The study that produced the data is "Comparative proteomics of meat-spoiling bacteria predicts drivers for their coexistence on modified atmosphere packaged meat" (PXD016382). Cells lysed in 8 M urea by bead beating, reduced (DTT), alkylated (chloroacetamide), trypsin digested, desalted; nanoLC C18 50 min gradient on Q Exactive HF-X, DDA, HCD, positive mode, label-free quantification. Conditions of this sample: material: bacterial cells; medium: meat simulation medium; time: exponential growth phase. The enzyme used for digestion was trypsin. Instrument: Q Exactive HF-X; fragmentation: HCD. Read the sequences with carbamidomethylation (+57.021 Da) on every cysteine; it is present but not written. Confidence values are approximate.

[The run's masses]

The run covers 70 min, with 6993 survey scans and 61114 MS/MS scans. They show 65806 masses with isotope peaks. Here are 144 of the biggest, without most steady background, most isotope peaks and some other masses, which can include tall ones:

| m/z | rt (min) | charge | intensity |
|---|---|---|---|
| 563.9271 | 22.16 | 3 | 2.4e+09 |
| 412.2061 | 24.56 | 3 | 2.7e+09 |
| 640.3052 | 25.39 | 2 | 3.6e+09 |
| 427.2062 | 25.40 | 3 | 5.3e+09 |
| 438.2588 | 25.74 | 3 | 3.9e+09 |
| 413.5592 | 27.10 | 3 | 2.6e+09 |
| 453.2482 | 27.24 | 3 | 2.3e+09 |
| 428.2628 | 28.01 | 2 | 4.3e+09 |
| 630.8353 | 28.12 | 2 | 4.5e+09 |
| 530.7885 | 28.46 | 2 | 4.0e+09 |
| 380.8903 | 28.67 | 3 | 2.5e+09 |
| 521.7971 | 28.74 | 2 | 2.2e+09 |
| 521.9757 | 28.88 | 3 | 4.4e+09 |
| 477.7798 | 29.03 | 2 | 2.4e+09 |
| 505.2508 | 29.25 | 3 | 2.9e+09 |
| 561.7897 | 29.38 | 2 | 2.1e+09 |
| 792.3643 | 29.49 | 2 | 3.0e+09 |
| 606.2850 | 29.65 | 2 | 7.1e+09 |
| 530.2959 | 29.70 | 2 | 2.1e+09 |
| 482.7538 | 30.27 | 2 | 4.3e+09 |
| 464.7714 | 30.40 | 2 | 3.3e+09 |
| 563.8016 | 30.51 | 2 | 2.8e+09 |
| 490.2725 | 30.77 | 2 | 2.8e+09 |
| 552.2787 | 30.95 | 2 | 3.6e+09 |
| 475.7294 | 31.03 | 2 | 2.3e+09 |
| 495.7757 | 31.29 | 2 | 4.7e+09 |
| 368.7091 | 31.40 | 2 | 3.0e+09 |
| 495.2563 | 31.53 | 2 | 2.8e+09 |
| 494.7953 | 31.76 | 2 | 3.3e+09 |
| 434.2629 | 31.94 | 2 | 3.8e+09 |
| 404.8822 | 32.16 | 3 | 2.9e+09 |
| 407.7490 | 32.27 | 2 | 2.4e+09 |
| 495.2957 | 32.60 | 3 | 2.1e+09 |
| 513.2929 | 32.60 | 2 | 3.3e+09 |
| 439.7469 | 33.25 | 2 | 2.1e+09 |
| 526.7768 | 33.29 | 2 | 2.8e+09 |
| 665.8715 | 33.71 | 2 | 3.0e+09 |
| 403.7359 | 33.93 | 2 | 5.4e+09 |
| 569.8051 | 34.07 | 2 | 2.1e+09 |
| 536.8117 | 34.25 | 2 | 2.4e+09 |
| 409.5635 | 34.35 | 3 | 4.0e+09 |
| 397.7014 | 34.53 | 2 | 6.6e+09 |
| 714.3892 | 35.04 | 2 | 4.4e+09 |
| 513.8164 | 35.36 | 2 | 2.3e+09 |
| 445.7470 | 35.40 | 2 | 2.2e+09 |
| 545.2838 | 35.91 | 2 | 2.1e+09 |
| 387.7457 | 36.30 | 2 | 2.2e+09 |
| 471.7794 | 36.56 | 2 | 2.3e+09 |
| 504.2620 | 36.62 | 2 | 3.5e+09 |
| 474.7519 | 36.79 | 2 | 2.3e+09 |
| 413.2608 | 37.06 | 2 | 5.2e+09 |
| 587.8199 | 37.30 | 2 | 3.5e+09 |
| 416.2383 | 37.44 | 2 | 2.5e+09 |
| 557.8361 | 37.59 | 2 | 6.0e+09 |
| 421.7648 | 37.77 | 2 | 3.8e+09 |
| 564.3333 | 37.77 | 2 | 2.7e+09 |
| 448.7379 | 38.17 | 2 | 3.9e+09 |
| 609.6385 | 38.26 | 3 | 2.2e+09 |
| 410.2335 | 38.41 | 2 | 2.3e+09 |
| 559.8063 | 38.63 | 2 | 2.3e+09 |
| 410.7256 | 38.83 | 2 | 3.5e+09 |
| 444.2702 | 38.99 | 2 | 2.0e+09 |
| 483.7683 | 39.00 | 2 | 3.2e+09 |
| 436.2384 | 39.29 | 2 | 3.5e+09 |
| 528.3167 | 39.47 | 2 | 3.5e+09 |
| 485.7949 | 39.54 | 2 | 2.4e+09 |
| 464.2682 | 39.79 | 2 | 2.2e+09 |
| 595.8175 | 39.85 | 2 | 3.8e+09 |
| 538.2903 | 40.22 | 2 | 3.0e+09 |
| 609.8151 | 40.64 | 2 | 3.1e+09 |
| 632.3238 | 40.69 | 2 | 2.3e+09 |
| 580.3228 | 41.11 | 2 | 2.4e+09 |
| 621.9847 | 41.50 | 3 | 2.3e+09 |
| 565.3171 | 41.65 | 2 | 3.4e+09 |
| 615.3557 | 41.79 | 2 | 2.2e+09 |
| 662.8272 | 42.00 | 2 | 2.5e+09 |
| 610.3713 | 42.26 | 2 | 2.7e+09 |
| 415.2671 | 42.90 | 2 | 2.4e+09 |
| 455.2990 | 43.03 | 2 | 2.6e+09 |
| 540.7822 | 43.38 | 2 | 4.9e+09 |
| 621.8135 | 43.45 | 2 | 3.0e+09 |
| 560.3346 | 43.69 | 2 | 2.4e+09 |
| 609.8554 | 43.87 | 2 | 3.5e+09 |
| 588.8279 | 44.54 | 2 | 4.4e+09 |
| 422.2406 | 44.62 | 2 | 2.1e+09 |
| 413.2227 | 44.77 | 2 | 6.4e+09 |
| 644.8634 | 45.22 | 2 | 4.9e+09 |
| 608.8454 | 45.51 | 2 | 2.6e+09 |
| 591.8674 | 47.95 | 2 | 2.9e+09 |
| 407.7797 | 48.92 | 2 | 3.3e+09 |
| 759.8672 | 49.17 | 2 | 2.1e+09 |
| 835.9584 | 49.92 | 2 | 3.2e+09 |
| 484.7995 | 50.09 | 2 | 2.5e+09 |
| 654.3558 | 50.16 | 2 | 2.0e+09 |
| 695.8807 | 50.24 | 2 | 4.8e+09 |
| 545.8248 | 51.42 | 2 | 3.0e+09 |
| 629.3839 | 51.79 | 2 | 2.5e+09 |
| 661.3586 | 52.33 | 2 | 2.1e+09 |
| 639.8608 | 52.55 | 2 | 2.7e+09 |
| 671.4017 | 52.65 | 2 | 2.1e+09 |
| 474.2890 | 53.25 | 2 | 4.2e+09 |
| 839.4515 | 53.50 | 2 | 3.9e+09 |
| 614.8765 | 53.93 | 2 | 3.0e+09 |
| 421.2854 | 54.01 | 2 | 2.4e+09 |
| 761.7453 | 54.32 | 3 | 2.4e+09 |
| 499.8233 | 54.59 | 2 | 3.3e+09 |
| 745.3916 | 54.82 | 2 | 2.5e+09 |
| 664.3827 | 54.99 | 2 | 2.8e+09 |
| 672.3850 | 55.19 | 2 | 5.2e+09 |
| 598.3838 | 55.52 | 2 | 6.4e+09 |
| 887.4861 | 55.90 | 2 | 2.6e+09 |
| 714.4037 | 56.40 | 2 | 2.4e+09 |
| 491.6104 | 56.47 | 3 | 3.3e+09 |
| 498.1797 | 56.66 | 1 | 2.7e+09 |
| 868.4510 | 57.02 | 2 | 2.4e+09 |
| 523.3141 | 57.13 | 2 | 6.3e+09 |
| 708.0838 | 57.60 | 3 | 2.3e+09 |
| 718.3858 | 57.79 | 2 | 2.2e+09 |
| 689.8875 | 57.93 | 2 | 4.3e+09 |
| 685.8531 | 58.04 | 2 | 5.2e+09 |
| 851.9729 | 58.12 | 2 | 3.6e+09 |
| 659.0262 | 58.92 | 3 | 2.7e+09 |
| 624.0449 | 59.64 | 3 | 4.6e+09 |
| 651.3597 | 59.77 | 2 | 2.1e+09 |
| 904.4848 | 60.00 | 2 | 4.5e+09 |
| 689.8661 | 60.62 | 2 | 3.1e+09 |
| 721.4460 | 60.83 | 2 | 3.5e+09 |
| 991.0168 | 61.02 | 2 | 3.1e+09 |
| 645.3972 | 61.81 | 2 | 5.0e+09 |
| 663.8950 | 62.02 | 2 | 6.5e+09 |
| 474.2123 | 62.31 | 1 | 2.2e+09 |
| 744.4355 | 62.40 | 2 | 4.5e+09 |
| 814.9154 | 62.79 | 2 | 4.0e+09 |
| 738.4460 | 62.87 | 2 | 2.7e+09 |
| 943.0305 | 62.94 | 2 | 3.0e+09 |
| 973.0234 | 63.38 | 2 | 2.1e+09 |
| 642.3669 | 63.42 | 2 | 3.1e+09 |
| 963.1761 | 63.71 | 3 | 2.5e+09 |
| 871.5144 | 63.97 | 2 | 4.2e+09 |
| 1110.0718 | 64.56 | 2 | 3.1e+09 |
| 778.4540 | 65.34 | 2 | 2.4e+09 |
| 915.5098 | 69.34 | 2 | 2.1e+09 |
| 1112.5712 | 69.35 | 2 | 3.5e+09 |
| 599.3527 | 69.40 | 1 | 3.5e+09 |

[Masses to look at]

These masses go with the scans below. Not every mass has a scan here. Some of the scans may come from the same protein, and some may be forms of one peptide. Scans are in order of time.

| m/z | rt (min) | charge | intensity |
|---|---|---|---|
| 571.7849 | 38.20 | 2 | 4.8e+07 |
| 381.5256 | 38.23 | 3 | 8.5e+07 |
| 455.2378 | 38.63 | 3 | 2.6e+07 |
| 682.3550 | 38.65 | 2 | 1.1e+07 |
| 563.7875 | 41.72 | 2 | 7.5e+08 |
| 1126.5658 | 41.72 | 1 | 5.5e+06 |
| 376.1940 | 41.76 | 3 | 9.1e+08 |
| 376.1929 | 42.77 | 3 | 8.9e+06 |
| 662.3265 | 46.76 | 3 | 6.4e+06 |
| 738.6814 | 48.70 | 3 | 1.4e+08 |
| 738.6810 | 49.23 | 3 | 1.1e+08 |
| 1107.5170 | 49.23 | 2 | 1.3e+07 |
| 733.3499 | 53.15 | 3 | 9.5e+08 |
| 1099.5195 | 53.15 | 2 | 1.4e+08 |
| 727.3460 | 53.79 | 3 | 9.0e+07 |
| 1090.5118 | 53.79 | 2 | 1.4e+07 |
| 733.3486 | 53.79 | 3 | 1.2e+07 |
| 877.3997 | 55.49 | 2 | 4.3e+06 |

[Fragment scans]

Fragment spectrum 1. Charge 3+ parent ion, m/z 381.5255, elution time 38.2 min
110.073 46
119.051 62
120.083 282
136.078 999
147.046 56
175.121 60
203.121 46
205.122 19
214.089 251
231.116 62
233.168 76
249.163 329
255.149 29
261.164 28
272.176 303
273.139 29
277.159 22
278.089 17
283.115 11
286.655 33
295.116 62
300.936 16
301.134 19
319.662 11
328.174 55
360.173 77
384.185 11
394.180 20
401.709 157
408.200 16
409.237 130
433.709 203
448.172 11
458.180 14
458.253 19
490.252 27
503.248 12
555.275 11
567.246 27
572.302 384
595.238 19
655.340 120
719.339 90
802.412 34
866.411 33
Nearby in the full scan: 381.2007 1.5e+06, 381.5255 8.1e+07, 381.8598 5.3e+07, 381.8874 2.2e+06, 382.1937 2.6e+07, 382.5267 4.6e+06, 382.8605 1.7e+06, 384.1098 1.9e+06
Ion assignments:
- 110.073: immonium H
- 120.083: immonium F
- 136.078: immonium Y
- 175.121: y1
- 205.122: y3++
- 233.168: internal-IF-CO
- 249.163: a2
- 255.149: y2-NH3
- 261.164: internal-IF
- 272.176: y2
- 273.139: internal-YH-CO
- 277.159: b2
- 286.655: y4++
- 295.116: internal-FM[Oxidation]
- 301.134: internal-YH
- 328.174: y5-CH4SO++
- 360.173: y5++
- 401.709: y6-CH4SO++
- 408.200: internal-IFM[Oxidation]
- 409.237: y3
- 433.709: y6++
- 448.172: internal-M[Oxidation]YH
- 458.180: internal-FM[Oxidation]Y
- 458.253: y7-CH4SO++
- 490.252: y7++
- 555.275: y4-NH3
- 572.302: y4
- 595.238: internal-FM[Oxidation]YH
- 655.340: y5-CH4SO
- 719.339: y5
- 802.412: y6-CH4SO
- 866.411: y6
Putative peptide: YIFM[Oxidation]YHPR (0.99)
Source protein: Arginine deiminase (arcA, A0AAW8RAT9)

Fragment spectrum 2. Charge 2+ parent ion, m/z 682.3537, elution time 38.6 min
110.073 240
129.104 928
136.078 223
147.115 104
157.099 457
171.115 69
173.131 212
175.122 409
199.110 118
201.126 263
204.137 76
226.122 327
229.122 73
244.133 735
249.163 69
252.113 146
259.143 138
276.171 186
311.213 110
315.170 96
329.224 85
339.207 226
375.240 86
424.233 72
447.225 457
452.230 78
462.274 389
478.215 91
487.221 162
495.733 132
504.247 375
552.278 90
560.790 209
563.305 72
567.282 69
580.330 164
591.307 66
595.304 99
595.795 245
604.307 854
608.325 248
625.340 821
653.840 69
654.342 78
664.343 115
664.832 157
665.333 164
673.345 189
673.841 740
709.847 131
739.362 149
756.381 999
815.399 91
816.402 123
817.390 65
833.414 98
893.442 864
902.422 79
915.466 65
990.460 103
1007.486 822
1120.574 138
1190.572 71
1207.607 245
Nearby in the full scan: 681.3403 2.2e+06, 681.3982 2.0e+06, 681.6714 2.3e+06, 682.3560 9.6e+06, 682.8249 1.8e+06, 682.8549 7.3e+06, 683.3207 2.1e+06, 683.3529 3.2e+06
Ion assignments:
- 110.073: immonium H
- 129.104: a2
- 136.078: immonium Y
- 157.099: b2
- 173.131: internal-SL-CO
- 175.122: y1
- 201.126: internal-SL
- 226.122: b3-H2O
- 244.133: b3
- 252.113: internal-NH
- 259.143: y2-NH3
- 276.171: y2
- 315.170: internal-SLN
- 339.207: b4-H2O
- 375.240: y3
- 447.225: y7++
- 452.230: internal-SLNH
- 462.274: y4
- 495.733: y8-NH3++
- 504.247: y8++
- 552.278: y9-NH3++
- 560.790: y9++
- 580.330: a6
- 595.304: y10-H2O++
- 595.795: y10-NH3++
- 604.307: y10++
- 608.325: b6
- 625.340: y5
- 653.840: y11++
- 654.342: y11++ M+1
- 673.345: prec-H2O++
- 673.841: prec-NH3++
- 739.362: b7
- 756.381: y6
- 893.442: y7
- 990.460: y8-NH3
- 1007.486: y8
- 1120.574: y9
- 1190.572: y10-NH3
- 1207.607: y10
Putative peptide: GVSLNHMYSVTR (0.99)
Source protein: Arginine deiminase (arcA, A0AAW8RAT9)

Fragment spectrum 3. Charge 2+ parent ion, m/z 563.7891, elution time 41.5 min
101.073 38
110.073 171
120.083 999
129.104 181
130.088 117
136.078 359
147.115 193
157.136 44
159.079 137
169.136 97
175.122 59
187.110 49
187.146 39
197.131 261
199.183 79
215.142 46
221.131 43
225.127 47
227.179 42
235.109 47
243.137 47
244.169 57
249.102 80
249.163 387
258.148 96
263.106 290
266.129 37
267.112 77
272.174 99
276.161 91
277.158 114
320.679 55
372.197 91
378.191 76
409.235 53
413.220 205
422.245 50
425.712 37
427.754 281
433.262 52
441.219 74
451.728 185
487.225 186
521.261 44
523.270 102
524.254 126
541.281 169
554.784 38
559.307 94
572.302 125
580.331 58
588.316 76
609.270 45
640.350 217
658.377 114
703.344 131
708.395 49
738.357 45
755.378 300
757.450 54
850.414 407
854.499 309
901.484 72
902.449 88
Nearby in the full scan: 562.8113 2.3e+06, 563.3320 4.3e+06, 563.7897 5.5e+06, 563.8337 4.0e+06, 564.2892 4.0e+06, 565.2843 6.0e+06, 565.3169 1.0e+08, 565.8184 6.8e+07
Relative to scan 1, the neutral mass is about 15.99 Da lighter. Recurring here: that scan's b2, y1, y2, y3 and y4. Shifted by that mass, divided by the ion's charge: scan 1's y5 to 703.344, y6 to 850.414, y6++ to 425.712.
Ion assignments:
- 110.073: immonium H
- 120.083: immonium F
- 136.078: immonium Y
- 175.122: y1
- 249.163: a2
- 272.174: y2
- 277.158: b2
- 409.235: y3
- 425.712: y6++
- 554.784: prec-H2O++
- 572.302: y4
- 703.344: y5
- 850.414: y6
Putative peptide: YIFMYHPR (0.99)
Source protein: Arginine deiminase (arcA, A0AAW8RAT9)
Looks chimeric with: TGLPVVHFQK [z=2] - y1 147.115, b2 159.079, y3 422.245, y4 559.307, y5 658.377, y6 757.450, y7 854.499

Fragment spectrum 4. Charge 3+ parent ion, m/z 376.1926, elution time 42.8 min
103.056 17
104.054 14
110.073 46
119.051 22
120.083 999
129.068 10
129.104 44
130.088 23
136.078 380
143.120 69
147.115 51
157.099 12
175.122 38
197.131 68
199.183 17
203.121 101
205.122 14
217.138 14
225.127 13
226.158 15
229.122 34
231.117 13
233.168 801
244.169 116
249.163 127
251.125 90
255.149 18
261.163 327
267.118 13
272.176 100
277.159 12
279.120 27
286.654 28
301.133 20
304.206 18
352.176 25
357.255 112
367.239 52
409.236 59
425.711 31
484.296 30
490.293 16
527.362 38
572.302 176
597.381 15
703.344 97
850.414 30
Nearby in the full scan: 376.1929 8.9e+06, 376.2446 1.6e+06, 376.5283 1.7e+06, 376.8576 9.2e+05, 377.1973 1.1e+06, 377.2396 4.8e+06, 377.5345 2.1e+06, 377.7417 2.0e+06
The same neutral mass as scan 3, at another charge. Shared peaks include scan 3's b2, y1, y2, y3, y4, y5, y6 and y6++.
Ion assignments:
- 104.054: immonium M
- 110.073: immonium H
- 120.083: immonium F
- 136.078: immonium Y
- 175.122: y1
- 205.122: y3++
- 233.168: internal-IF-CO
- 249.163: a2
- 251.125: internal-FM-CO
- 255.149: y2-NH3
- 261.163: internal-IF
- 272.176: y2
- 277.159: b2
- 279.120: internal-FM
- 286.654: y4++
- 301.133: internal-YH
- 352.176: y5++
- 409.236: y3
- 425.711: y6++
- 572.302: y4
- 703.344: y5
- 850.414: y6
Putative peptide: YIFMYHPR (0.99)
Source protein: Arginine deiminase (arcA, A0AAW8RAT9)

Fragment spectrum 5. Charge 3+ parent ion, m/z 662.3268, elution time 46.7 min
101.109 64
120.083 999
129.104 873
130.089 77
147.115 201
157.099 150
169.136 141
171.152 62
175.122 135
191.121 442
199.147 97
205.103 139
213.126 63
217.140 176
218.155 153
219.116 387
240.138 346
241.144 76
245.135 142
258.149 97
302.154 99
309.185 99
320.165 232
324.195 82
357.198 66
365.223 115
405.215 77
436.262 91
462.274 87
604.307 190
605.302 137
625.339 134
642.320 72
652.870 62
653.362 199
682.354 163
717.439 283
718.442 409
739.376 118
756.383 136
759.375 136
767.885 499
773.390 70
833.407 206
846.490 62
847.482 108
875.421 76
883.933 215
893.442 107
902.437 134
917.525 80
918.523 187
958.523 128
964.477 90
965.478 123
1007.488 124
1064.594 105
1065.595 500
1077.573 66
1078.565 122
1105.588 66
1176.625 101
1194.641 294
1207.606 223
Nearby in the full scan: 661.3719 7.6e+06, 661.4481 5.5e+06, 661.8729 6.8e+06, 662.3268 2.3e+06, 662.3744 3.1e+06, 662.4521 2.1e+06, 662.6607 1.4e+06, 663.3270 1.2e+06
Relative to scan 2, this peptide measures about 621.27 Da heavier. The peaks in common include scan 2's y1, y4, y5, y6, y7, y8, y10 and y10++.
Ion assignments:
- 120.083: immonium F
- 129.104: internal-GV-CO
- 157.099: internal-GV
- 175.122: y1
- 191.121: a2
- 219.116: b2
- 302.154: b3-H2O
- 320.165: b3
- 462.274: y4
- 604.307: y10++
- 625.339: y5
- 682.354: y12++
- 739.376: y13++
- 756.383: y6
- 759.375: y14-NH3++
- 767.885: y14++
- 833.407: y15++
- 883.933: y16++
- 893.442: y7
- 1007.488: y8
- 1207.606: y10
Putative peptide: FATMGNGVSLNHMYSVTR (0.99)
Source protein: Arginine deiminase (arcA, A0AAW8RAT9)

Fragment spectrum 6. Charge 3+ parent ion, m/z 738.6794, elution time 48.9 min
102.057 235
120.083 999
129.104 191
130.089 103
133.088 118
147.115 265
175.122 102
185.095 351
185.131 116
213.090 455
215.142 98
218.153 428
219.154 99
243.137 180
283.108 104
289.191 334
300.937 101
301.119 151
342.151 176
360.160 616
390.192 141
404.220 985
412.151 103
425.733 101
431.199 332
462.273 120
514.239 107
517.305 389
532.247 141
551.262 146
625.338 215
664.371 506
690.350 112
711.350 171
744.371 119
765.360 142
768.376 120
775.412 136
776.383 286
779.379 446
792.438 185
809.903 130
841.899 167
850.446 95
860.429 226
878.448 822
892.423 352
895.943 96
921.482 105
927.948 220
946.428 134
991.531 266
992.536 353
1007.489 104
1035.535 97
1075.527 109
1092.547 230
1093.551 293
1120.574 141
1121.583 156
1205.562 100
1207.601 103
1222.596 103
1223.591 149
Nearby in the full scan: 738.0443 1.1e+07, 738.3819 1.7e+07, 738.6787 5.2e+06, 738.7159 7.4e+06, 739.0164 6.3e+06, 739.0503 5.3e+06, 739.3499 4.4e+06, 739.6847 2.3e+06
Compared with scan 5, the neutral mass is about 229.06 Da heavier. Shared peaks include scan 5's y1, y4, y5, y8 and y10.
Ion assignments:
- 120.083: immonium F
- 175.122: y1
- 185.095: a2
- 213.090: b2
- 342.151: b3-H2O
- 360.160: b3
- 431.199: b4
- 462.273: y4
- 514.239: b5-H2O
- 532.247: b5
- 625.338: y5
- 768.376: y14++
- 809.903: y15-CH4SO++
- 841.899: y15++
- 892.423: y16++
- 895.943: y17-CH4SO++
- 927.948: y17++
- 1007.489: y8
- 1120.574: y9
- 1121.583: y9 M+1
- 1207.601: y10
Putative peptide: DPFATM[Oxidation]GN[Deamidated]GVSLNHMYSVTR (0.80); else DPFATMGN[Deamidated]GVSLNHM[Oxidation]YSVTR (0.10)
Source protein: Arginine deiminase (arcA, A0AAW8RAT9)

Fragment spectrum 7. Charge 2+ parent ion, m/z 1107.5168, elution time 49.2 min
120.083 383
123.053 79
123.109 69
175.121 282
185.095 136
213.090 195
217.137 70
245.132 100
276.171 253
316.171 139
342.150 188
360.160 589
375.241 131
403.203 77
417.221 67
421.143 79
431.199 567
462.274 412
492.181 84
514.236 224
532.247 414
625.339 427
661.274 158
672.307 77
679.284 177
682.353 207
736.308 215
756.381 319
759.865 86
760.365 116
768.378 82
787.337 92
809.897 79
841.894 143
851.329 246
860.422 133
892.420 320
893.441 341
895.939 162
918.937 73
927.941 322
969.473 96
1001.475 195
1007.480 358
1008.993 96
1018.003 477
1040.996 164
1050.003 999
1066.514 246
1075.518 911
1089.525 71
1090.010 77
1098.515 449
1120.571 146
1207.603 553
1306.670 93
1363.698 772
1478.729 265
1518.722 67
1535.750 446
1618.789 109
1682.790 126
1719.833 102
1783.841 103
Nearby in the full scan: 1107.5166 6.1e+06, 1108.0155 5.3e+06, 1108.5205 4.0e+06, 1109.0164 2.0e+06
Compared with scan 5, the neutral mass is about 229.06 Da heavier. Shared peaks include scan 5's y1, y4, y5, y6, y7, y8, y10 and y12++.
Ion assignments:
- 120.083: immonium F
- 175.121: y1
- 185.095: a2
- 213.090: b2
- 217.137: internal-PF-CO
- 245.132: internal-PF
- 276.171: y2
- 316.171: internal-PFA
- 342.150: b3-H2O
- 360.160: b3
- 375.241: y3
- 403.203: a4
- 417.221: internal-PFAT
- 421.143: internal-TM[Oxidation]GN[Deamidated]
- 431.199: b4
- 462.274: y4
- 514.236: b5-H2O
- 532.247: b5
- 625.339: y5
- 661.274: b6-H2O
- 672.307: b7-CH4SO
- 679.284: b6
- 682.353: y12++
- 736.308: b7
- 756.381: y6
- 759.865: y14-NH3++
- 760.365: y14-NH3++ M+1
- 768.378: y14++
- 787.337: b8-CH4SO
- 809.897: y15-CH4SO++
- 841.894: y15++
- 851.329: b8
- 860.422: y16-CH4SO++
- 892.420: y16++
- 893.441: y7
- 895.939: y17-CH4SO++
- 918.937: y17-H2O++
- 927.941: y17++
- 969.473: y18-CH4SO++
- 1001.475: y18++
- 1007.480: y8
- 1018.003: y19-CH4SO++
- 1040.996: y19-H2O++
- 1050.003: y19++
- 1075.518: prec-CH4SO++
- 1098.515: prec-H2O++
- 1120.571: y9
- 1207.603: y10
- 1306.670: y11
- 1363.698: y12
- 1478.729: y13
- 1518.722: y14-NH3
- 1535.750: y14
- 1618.789: y15-CH4SO
- 1682.790: y15
- 1719.833: y16-CH4SO
- 1783.841: y16
Putative peptide: DPFATM[Oxidation]GN[Deamidated]GVSLNHMYSVTR (0.99)
Source protein: Arginine deiminase (arcA, A0AAW8RAT9)

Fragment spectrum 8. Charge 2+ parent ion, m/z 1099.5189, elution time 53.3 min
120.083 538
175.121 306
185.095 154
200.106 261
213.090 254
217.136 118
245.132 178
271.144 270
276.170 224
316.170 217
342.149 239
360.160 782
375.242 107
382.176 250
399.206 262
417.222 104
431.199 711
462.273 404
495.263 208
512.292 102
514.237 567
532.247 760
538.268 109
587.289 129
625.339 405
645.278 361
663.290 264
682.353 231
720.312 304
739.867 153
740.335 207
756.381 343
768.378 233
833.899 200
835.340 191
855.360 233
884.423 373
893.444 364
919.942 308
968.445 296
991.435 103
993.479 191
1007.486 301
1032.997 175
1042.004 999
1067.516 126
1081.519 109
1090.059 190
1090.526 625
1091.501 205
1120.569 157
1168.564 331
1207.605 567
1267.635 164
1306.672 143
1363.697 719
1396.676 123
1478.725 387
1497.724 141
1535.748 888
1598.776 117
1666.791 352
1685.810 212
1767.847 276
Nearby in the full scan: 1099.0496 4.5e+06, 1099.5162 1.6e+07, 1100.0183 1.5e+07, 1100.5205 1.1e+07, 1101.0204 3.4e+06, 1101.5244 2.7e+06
Relative to scan 7, this peptide measures about 16.00 Da lighter. The peaks in common include scan 7's y9, y10, y11, y12, y12++, y13, y14 and y14++. Shifted by that mass, divided by the ion's charge: scan 7's b6 to 663.290, b7 to 720.312, b8 to 835.340, y15 to 1666.791, y15++ to 833.899.
Ion assignments:
- 120.083: immonium F
- 175.121: y1
- 185.095: a2
- 213.090: b2
- 217.136: internal-PF-CO
- 245.132: internal-PF
- 276.170: y2
- 316.170: internal-PFA
- 342.149: b3-H2O
- 360.160: b3
- 375.242: y3
- 417.222: internal-PFAT
- 431.199: b4
- 462.273: y4
- 514.237: b5-H2O
- 532.247: b5
- 625.339: y5
- 645.278: b6-H2O
- 663.290: b6
- 682.353: y12++
- 720.312: b7
- 739.867: y13++
- 756.381: y6
- 768.378: y14++
- 833.899: y15++
- 835.340: b8
- 884.423: y16++
- 893.444: y7
- 919.942: y17++
- 991.435: b10
- 993.479: y18++
- 1007.486: y8
- 1032.997: y19-H2O++
- 1042.004: y19++
- 1120.569: y9
- 1207.605: y10
- 1306.672: y11
- 1363.697: y12
- 1478.725: y13
- 1535.748: y14
- 1666.791: y15
- 1767.847: y16
Putative peptide: DPFATMGN[Deamidated]GVSLNHMYSVTR (0.99)
Source protein: Arginine deiminase (arcA, A0AAW8RAT9)

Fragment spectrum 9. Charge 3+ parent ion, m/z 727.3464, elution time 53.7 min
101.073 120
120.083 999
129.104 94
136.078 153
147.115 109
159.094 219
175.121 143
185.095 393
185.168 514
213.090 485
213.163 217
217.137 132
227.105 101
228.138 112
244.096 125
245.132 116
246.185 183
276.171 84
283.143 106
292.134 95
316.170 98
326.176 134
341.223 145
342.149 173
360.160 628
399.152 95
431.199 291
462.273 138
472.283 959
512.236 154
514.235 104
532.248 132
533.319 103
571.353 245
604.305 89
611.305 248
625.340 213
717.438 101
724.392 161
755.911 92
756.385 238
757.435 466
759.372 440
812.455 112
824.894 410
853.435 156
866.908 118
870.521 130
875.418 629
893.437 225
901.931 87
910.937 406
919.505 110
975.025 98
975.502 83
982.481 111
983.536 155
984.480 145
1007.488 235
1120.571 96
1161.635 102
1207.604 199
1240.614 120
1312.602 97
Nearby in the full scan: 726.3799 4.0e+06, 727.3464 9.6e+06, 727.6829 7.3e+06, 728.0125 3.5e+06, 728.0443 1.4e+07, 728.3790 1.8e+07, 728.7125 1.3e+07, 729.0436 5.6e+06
Compared with scan 8, this peptide measures about 18.01 Da lighter. Recurring here: scan 8's y2, y4, y5, y6, y7, y8, y9 and y10. Shifted by that mass, divided by the ion's charge: scan 8's y14++ to 759.372, y15++ to 824.894, y16++ to 875.418, y17++ to 910.937, y18++ to 984.480.
Ion assignments:
- 120.083: immonium F
- 136.078: immonium Y
- 175.121: y1
- 185.095: a2
- 213.090: b2
- 217.137: internal-PF-CO
- 228.138: internal-LN
- 245.132: internal-PF
- 276.171: y2
- 316.170: internal-PFA
- 342.149: b3-H2O
- 360.160: b3
- 431.199: b4
- 462.273: y4
- 514.235: b5-H2O
- 532.248: b5
- 604.305: y10++
- 625.340: y5
- 756.385: y6
- 759.372: y14++
- 824.894: y15++
- 866.908: y16-NH3++
- 875.418: y16++
- 893.437: y7
- 901.931: y17-H2O++
- 910.937: y17++
- 984.480: y18++
- 1007.488: y8
- 1120.571: y9
- 1207.604: y10
Putative peptide: DPFATMGN[Ammonia-loss]GVSLNHMYSVTR (0.70)
Source protein: Arginine deiminase (arcA, A0AAW8RAT9), if the peptide is right

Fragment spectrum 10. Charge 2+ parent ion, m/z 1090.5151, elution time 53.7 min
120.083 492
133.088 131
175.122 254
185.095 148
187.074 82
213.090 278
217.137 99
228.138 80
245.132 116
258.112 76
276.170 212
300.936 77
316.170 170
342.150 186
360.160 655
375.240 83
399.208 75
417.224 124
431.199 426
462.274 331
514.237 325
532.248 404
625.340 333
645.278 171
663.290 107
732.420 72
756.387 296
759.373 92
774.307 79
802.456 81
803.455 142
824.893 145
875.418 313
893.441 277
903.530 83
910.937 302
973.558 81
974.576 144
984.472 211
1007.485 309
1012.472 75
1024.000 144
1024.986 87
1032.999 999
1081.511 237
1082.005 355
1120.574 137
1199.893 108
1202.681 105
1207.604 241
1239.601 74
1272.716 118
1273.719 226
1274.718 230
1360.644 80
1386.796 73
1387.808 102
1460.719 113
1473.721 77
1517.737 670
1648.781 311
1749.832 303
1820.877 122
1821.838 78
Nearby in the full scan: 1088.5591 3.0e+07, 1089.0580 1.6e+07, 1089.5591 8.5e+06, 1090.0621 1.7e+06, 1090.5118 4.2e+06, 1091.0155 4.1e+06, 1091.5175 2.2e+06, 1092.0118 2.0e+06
Compared with scan 8, the neutral mass is about 18.01 Da lighter. The peaks in common include that scan's y3, y4, y5, y6, y7, y8, y9 and y10. Moved by the same mass, divided by the ion's charge: scan 8's y13 to 1460.719, y14 to 1517.737, y14++ to 759.373, y15 to 1648.781, y15++ to 824.893.
Ion assignments:
- 120.083: immonium F
- 175.122: y1
- 185.095: a2
- 213.090: b2
- 217.137: internal-PF-CO
- 228.138: internal-LN
- 245.132: internal-PF
- 276.170: y2
- 316.170: internal-PFA
- 342.150: b3-H2O
- 360.160: b3
- 375.240: y3
- 431.199: b4
- 462.274: y4
- 514.237: b5-H2O
- 532.248: b5
- 625.340: y5
- 645.278: b6-H2O
- 663.290: b6
- 756.387: y6
- 759.373: y14++
- 824.893: y15++
- 875.418: y16++
- 893.441: y7
- 910.937: y17++
- 984.472: y18++
- 1007.485: y8
- 1024.000: y19-H2O++
- 1032.999: y19++
- 1081.511: prec-H2O++
- 1082.005: prec-NH3++
- 1120.574: y9
- 1207.604: y10
- 1460.719: y13
- 1517.737: y14
- 1648.781: y15
- 1749.832: y16
- 1820.877: y17
Putative peptide: DPFATMGN[Ammonia-loss]GVSLNHMYSVTR (0.70)
Source protein: Arginine deiminase (arcA, A0AAW8RAT9), if the peptide is right

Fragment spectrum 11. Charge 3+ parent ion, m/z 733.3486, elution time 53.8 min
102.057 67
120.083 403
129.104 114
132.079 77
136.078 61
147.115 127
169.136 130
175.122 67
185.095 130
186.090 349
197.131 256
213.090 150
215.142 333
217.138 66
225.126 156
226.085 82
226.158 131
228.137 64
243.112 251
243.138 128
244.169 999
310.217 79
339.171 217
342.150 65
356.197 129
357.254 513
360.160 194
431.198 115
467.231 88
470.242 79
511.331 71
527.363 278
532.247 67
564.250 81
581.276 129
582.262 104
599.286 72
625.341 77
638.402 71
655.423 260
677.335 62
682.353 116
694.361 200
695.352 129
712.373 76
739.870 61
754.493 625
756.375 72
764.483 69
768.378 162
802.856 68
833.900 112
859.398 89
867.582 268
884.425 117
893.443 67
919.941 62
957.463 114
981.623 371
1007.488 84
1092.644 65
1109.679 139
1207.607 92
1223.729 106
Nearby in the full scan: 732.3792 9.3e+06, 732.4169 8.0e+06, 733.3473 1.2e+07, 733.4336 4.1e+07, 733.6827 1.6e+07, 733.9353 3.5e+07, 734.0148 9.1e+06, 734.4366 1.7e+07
Same neutral mass as scan 8, in a different charge state and at about the same time. Recurring here: that scan's y8, y10, y12++, y13++, y14++, y15++, y16++ and y17++.
Ion assignments:
- 120.083: immonium F
- 136.078: immonium Y
- 175.122: y1
- 185.095: a2
- 213.090: b2
- 342.150: b3-H2O
- 360.160: b3
- 431.198: b4
- 532.247: b5
- 625.341: y5
- 682.353: y12++
- 739.870: y13++
- 756.375: y6
- 768.378: y14++
- 833.900: y15++
- 884.425: y16++
- 893.443: y7
- 919.941: y17++
- 1007.488: y8
- 1207.607: y10
Putative peptide: DPFATMGN[Deamidated]GVSLNHMYSVTR (0.98)
Source protein: Arginine deiminase (arcA, A0AAW8RAT9)

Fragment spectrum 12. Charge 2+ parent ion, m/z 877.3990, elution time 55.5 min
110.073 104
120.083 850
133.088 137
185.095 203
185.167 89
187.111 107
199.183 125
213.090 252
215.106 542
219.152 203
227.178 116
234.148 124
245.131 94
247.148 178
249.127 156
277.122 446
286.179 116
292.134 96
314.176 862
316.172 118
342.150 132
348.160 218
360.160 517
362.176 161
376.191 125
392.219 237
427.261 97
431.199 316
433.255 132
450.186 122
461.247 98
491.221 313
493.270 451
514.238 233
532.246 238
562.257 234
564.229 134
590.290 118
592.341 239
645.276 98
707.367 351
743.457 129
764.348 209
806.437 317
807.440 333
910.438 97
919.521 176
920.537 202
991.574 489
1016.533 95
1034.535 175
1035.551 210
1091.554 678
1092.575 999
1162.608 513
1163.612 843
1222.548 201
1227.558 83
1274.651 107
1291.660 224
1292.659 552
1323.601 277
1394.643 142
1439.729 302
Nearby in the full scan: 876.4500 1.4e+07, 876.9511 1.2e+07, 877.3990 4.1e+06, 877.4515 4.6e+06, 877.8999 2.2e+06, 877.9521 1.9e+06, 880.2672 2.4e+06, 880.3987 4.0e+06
Compared with scan 8, the neutral mass is about 444.24 Da lighter. Recurring here: that scan's b2, b3, b4 and b5. Shifted by that mass: that scan's y15 to 1222.548 (y11 here), y16 to 1323.601 (y12 here).
Ion assignments:
- 110.073: immonium H
- 120.083: immonium F
- 185.095: a2
- 213.090: b2
- 316.172: internal-PFA
- 342.150: b3-H2O
- 360.160: b3
- 431.199: b4
- 450.186: y3
- 514.238: b5-H2O
- 532.246: b5
- 564.229: y4
- 645.276: b6-H2O
- 764.348: y6
- 1222.548: y11
- 1323.601: y12
- 1394.643: y13
Putative peptide: DPFATMGNGVSLNHMY (0.90)
Source protein: Arginine deiminase (arcA, A0AAW8RAT9)

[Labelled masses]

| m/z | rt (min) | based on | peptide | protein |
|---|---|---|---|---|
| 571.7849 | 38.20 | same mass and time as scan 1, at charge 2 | YIFM[Oxidation]YHPR | arcA |
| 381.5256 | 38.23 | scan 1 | YIFM[Oxidation]YHPR | arcA |
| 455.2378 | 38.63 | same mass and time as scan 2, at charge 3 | GVSLNHMYSVTR | arcA |
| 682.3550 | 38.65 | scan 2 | GVSLNHMYSVTR | arcA |
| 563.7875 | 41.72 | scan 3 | YIFMYHPR | arcA |
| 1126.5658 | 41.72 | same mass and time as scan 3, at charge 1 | YIFMYHPR | arcA |
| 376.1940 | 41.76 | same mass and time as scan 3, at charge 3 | YIFMYHPR | arcA |
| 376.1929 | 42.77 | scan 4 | YIFMYHPR | arcA |
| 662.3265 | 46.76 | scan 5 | FATMGNGVSLNHMYSVTR | arcA |
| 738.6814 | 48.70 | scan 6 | DPFATM[Oxidation]GN[Deamidated]GVSLNHMYSVTR (site uncertain) | arcA |
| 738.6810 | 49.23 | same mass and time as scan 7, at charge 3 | DPFATM[Oxidation]GN[Deamidated]GVSLNHMYSVTR | arcA |
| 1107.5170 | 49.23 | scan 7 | DPFATM[Oxidation]GN[Deamidated]GVSLNHMYSVTR | arcA |
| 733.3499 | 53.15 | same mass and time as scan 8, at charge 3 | DPFATMGN[Deamidated]GVSLNHMYSVTR | arcA |
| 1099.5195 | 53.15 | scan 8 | DPFATMGN[Deamidated]GVSLNHMYSVTR | arcA |
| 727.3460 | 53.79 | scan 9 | DPFATMGN[Ammonia-loss]GVSLNHMYSVTR (uncertain) | arcA, if the peptide is right |
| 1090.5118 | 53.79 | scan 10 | DPFATMGN[Ammonia-loss]GVSLNHMYSVTR (uncertain) | arcA, if the peptide is right |
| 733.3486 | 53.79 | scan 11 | DPFATMGN[Deamidated]GVSLNHMYSVTR | arcA |
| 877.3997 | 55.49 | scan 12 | DPFATMGNGVSLNHMY | arcA |

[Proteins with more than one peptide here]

- Scans 1, 2, 3, 4, 5, 6, 7, 8, 11 and 12: 5 peptides of Arginine deiminase (arcA, A0AAW8RAT9). These scans cover residues 164-183 and 192-199 of its 412 residues. Scans 9 and 10 may belong here too.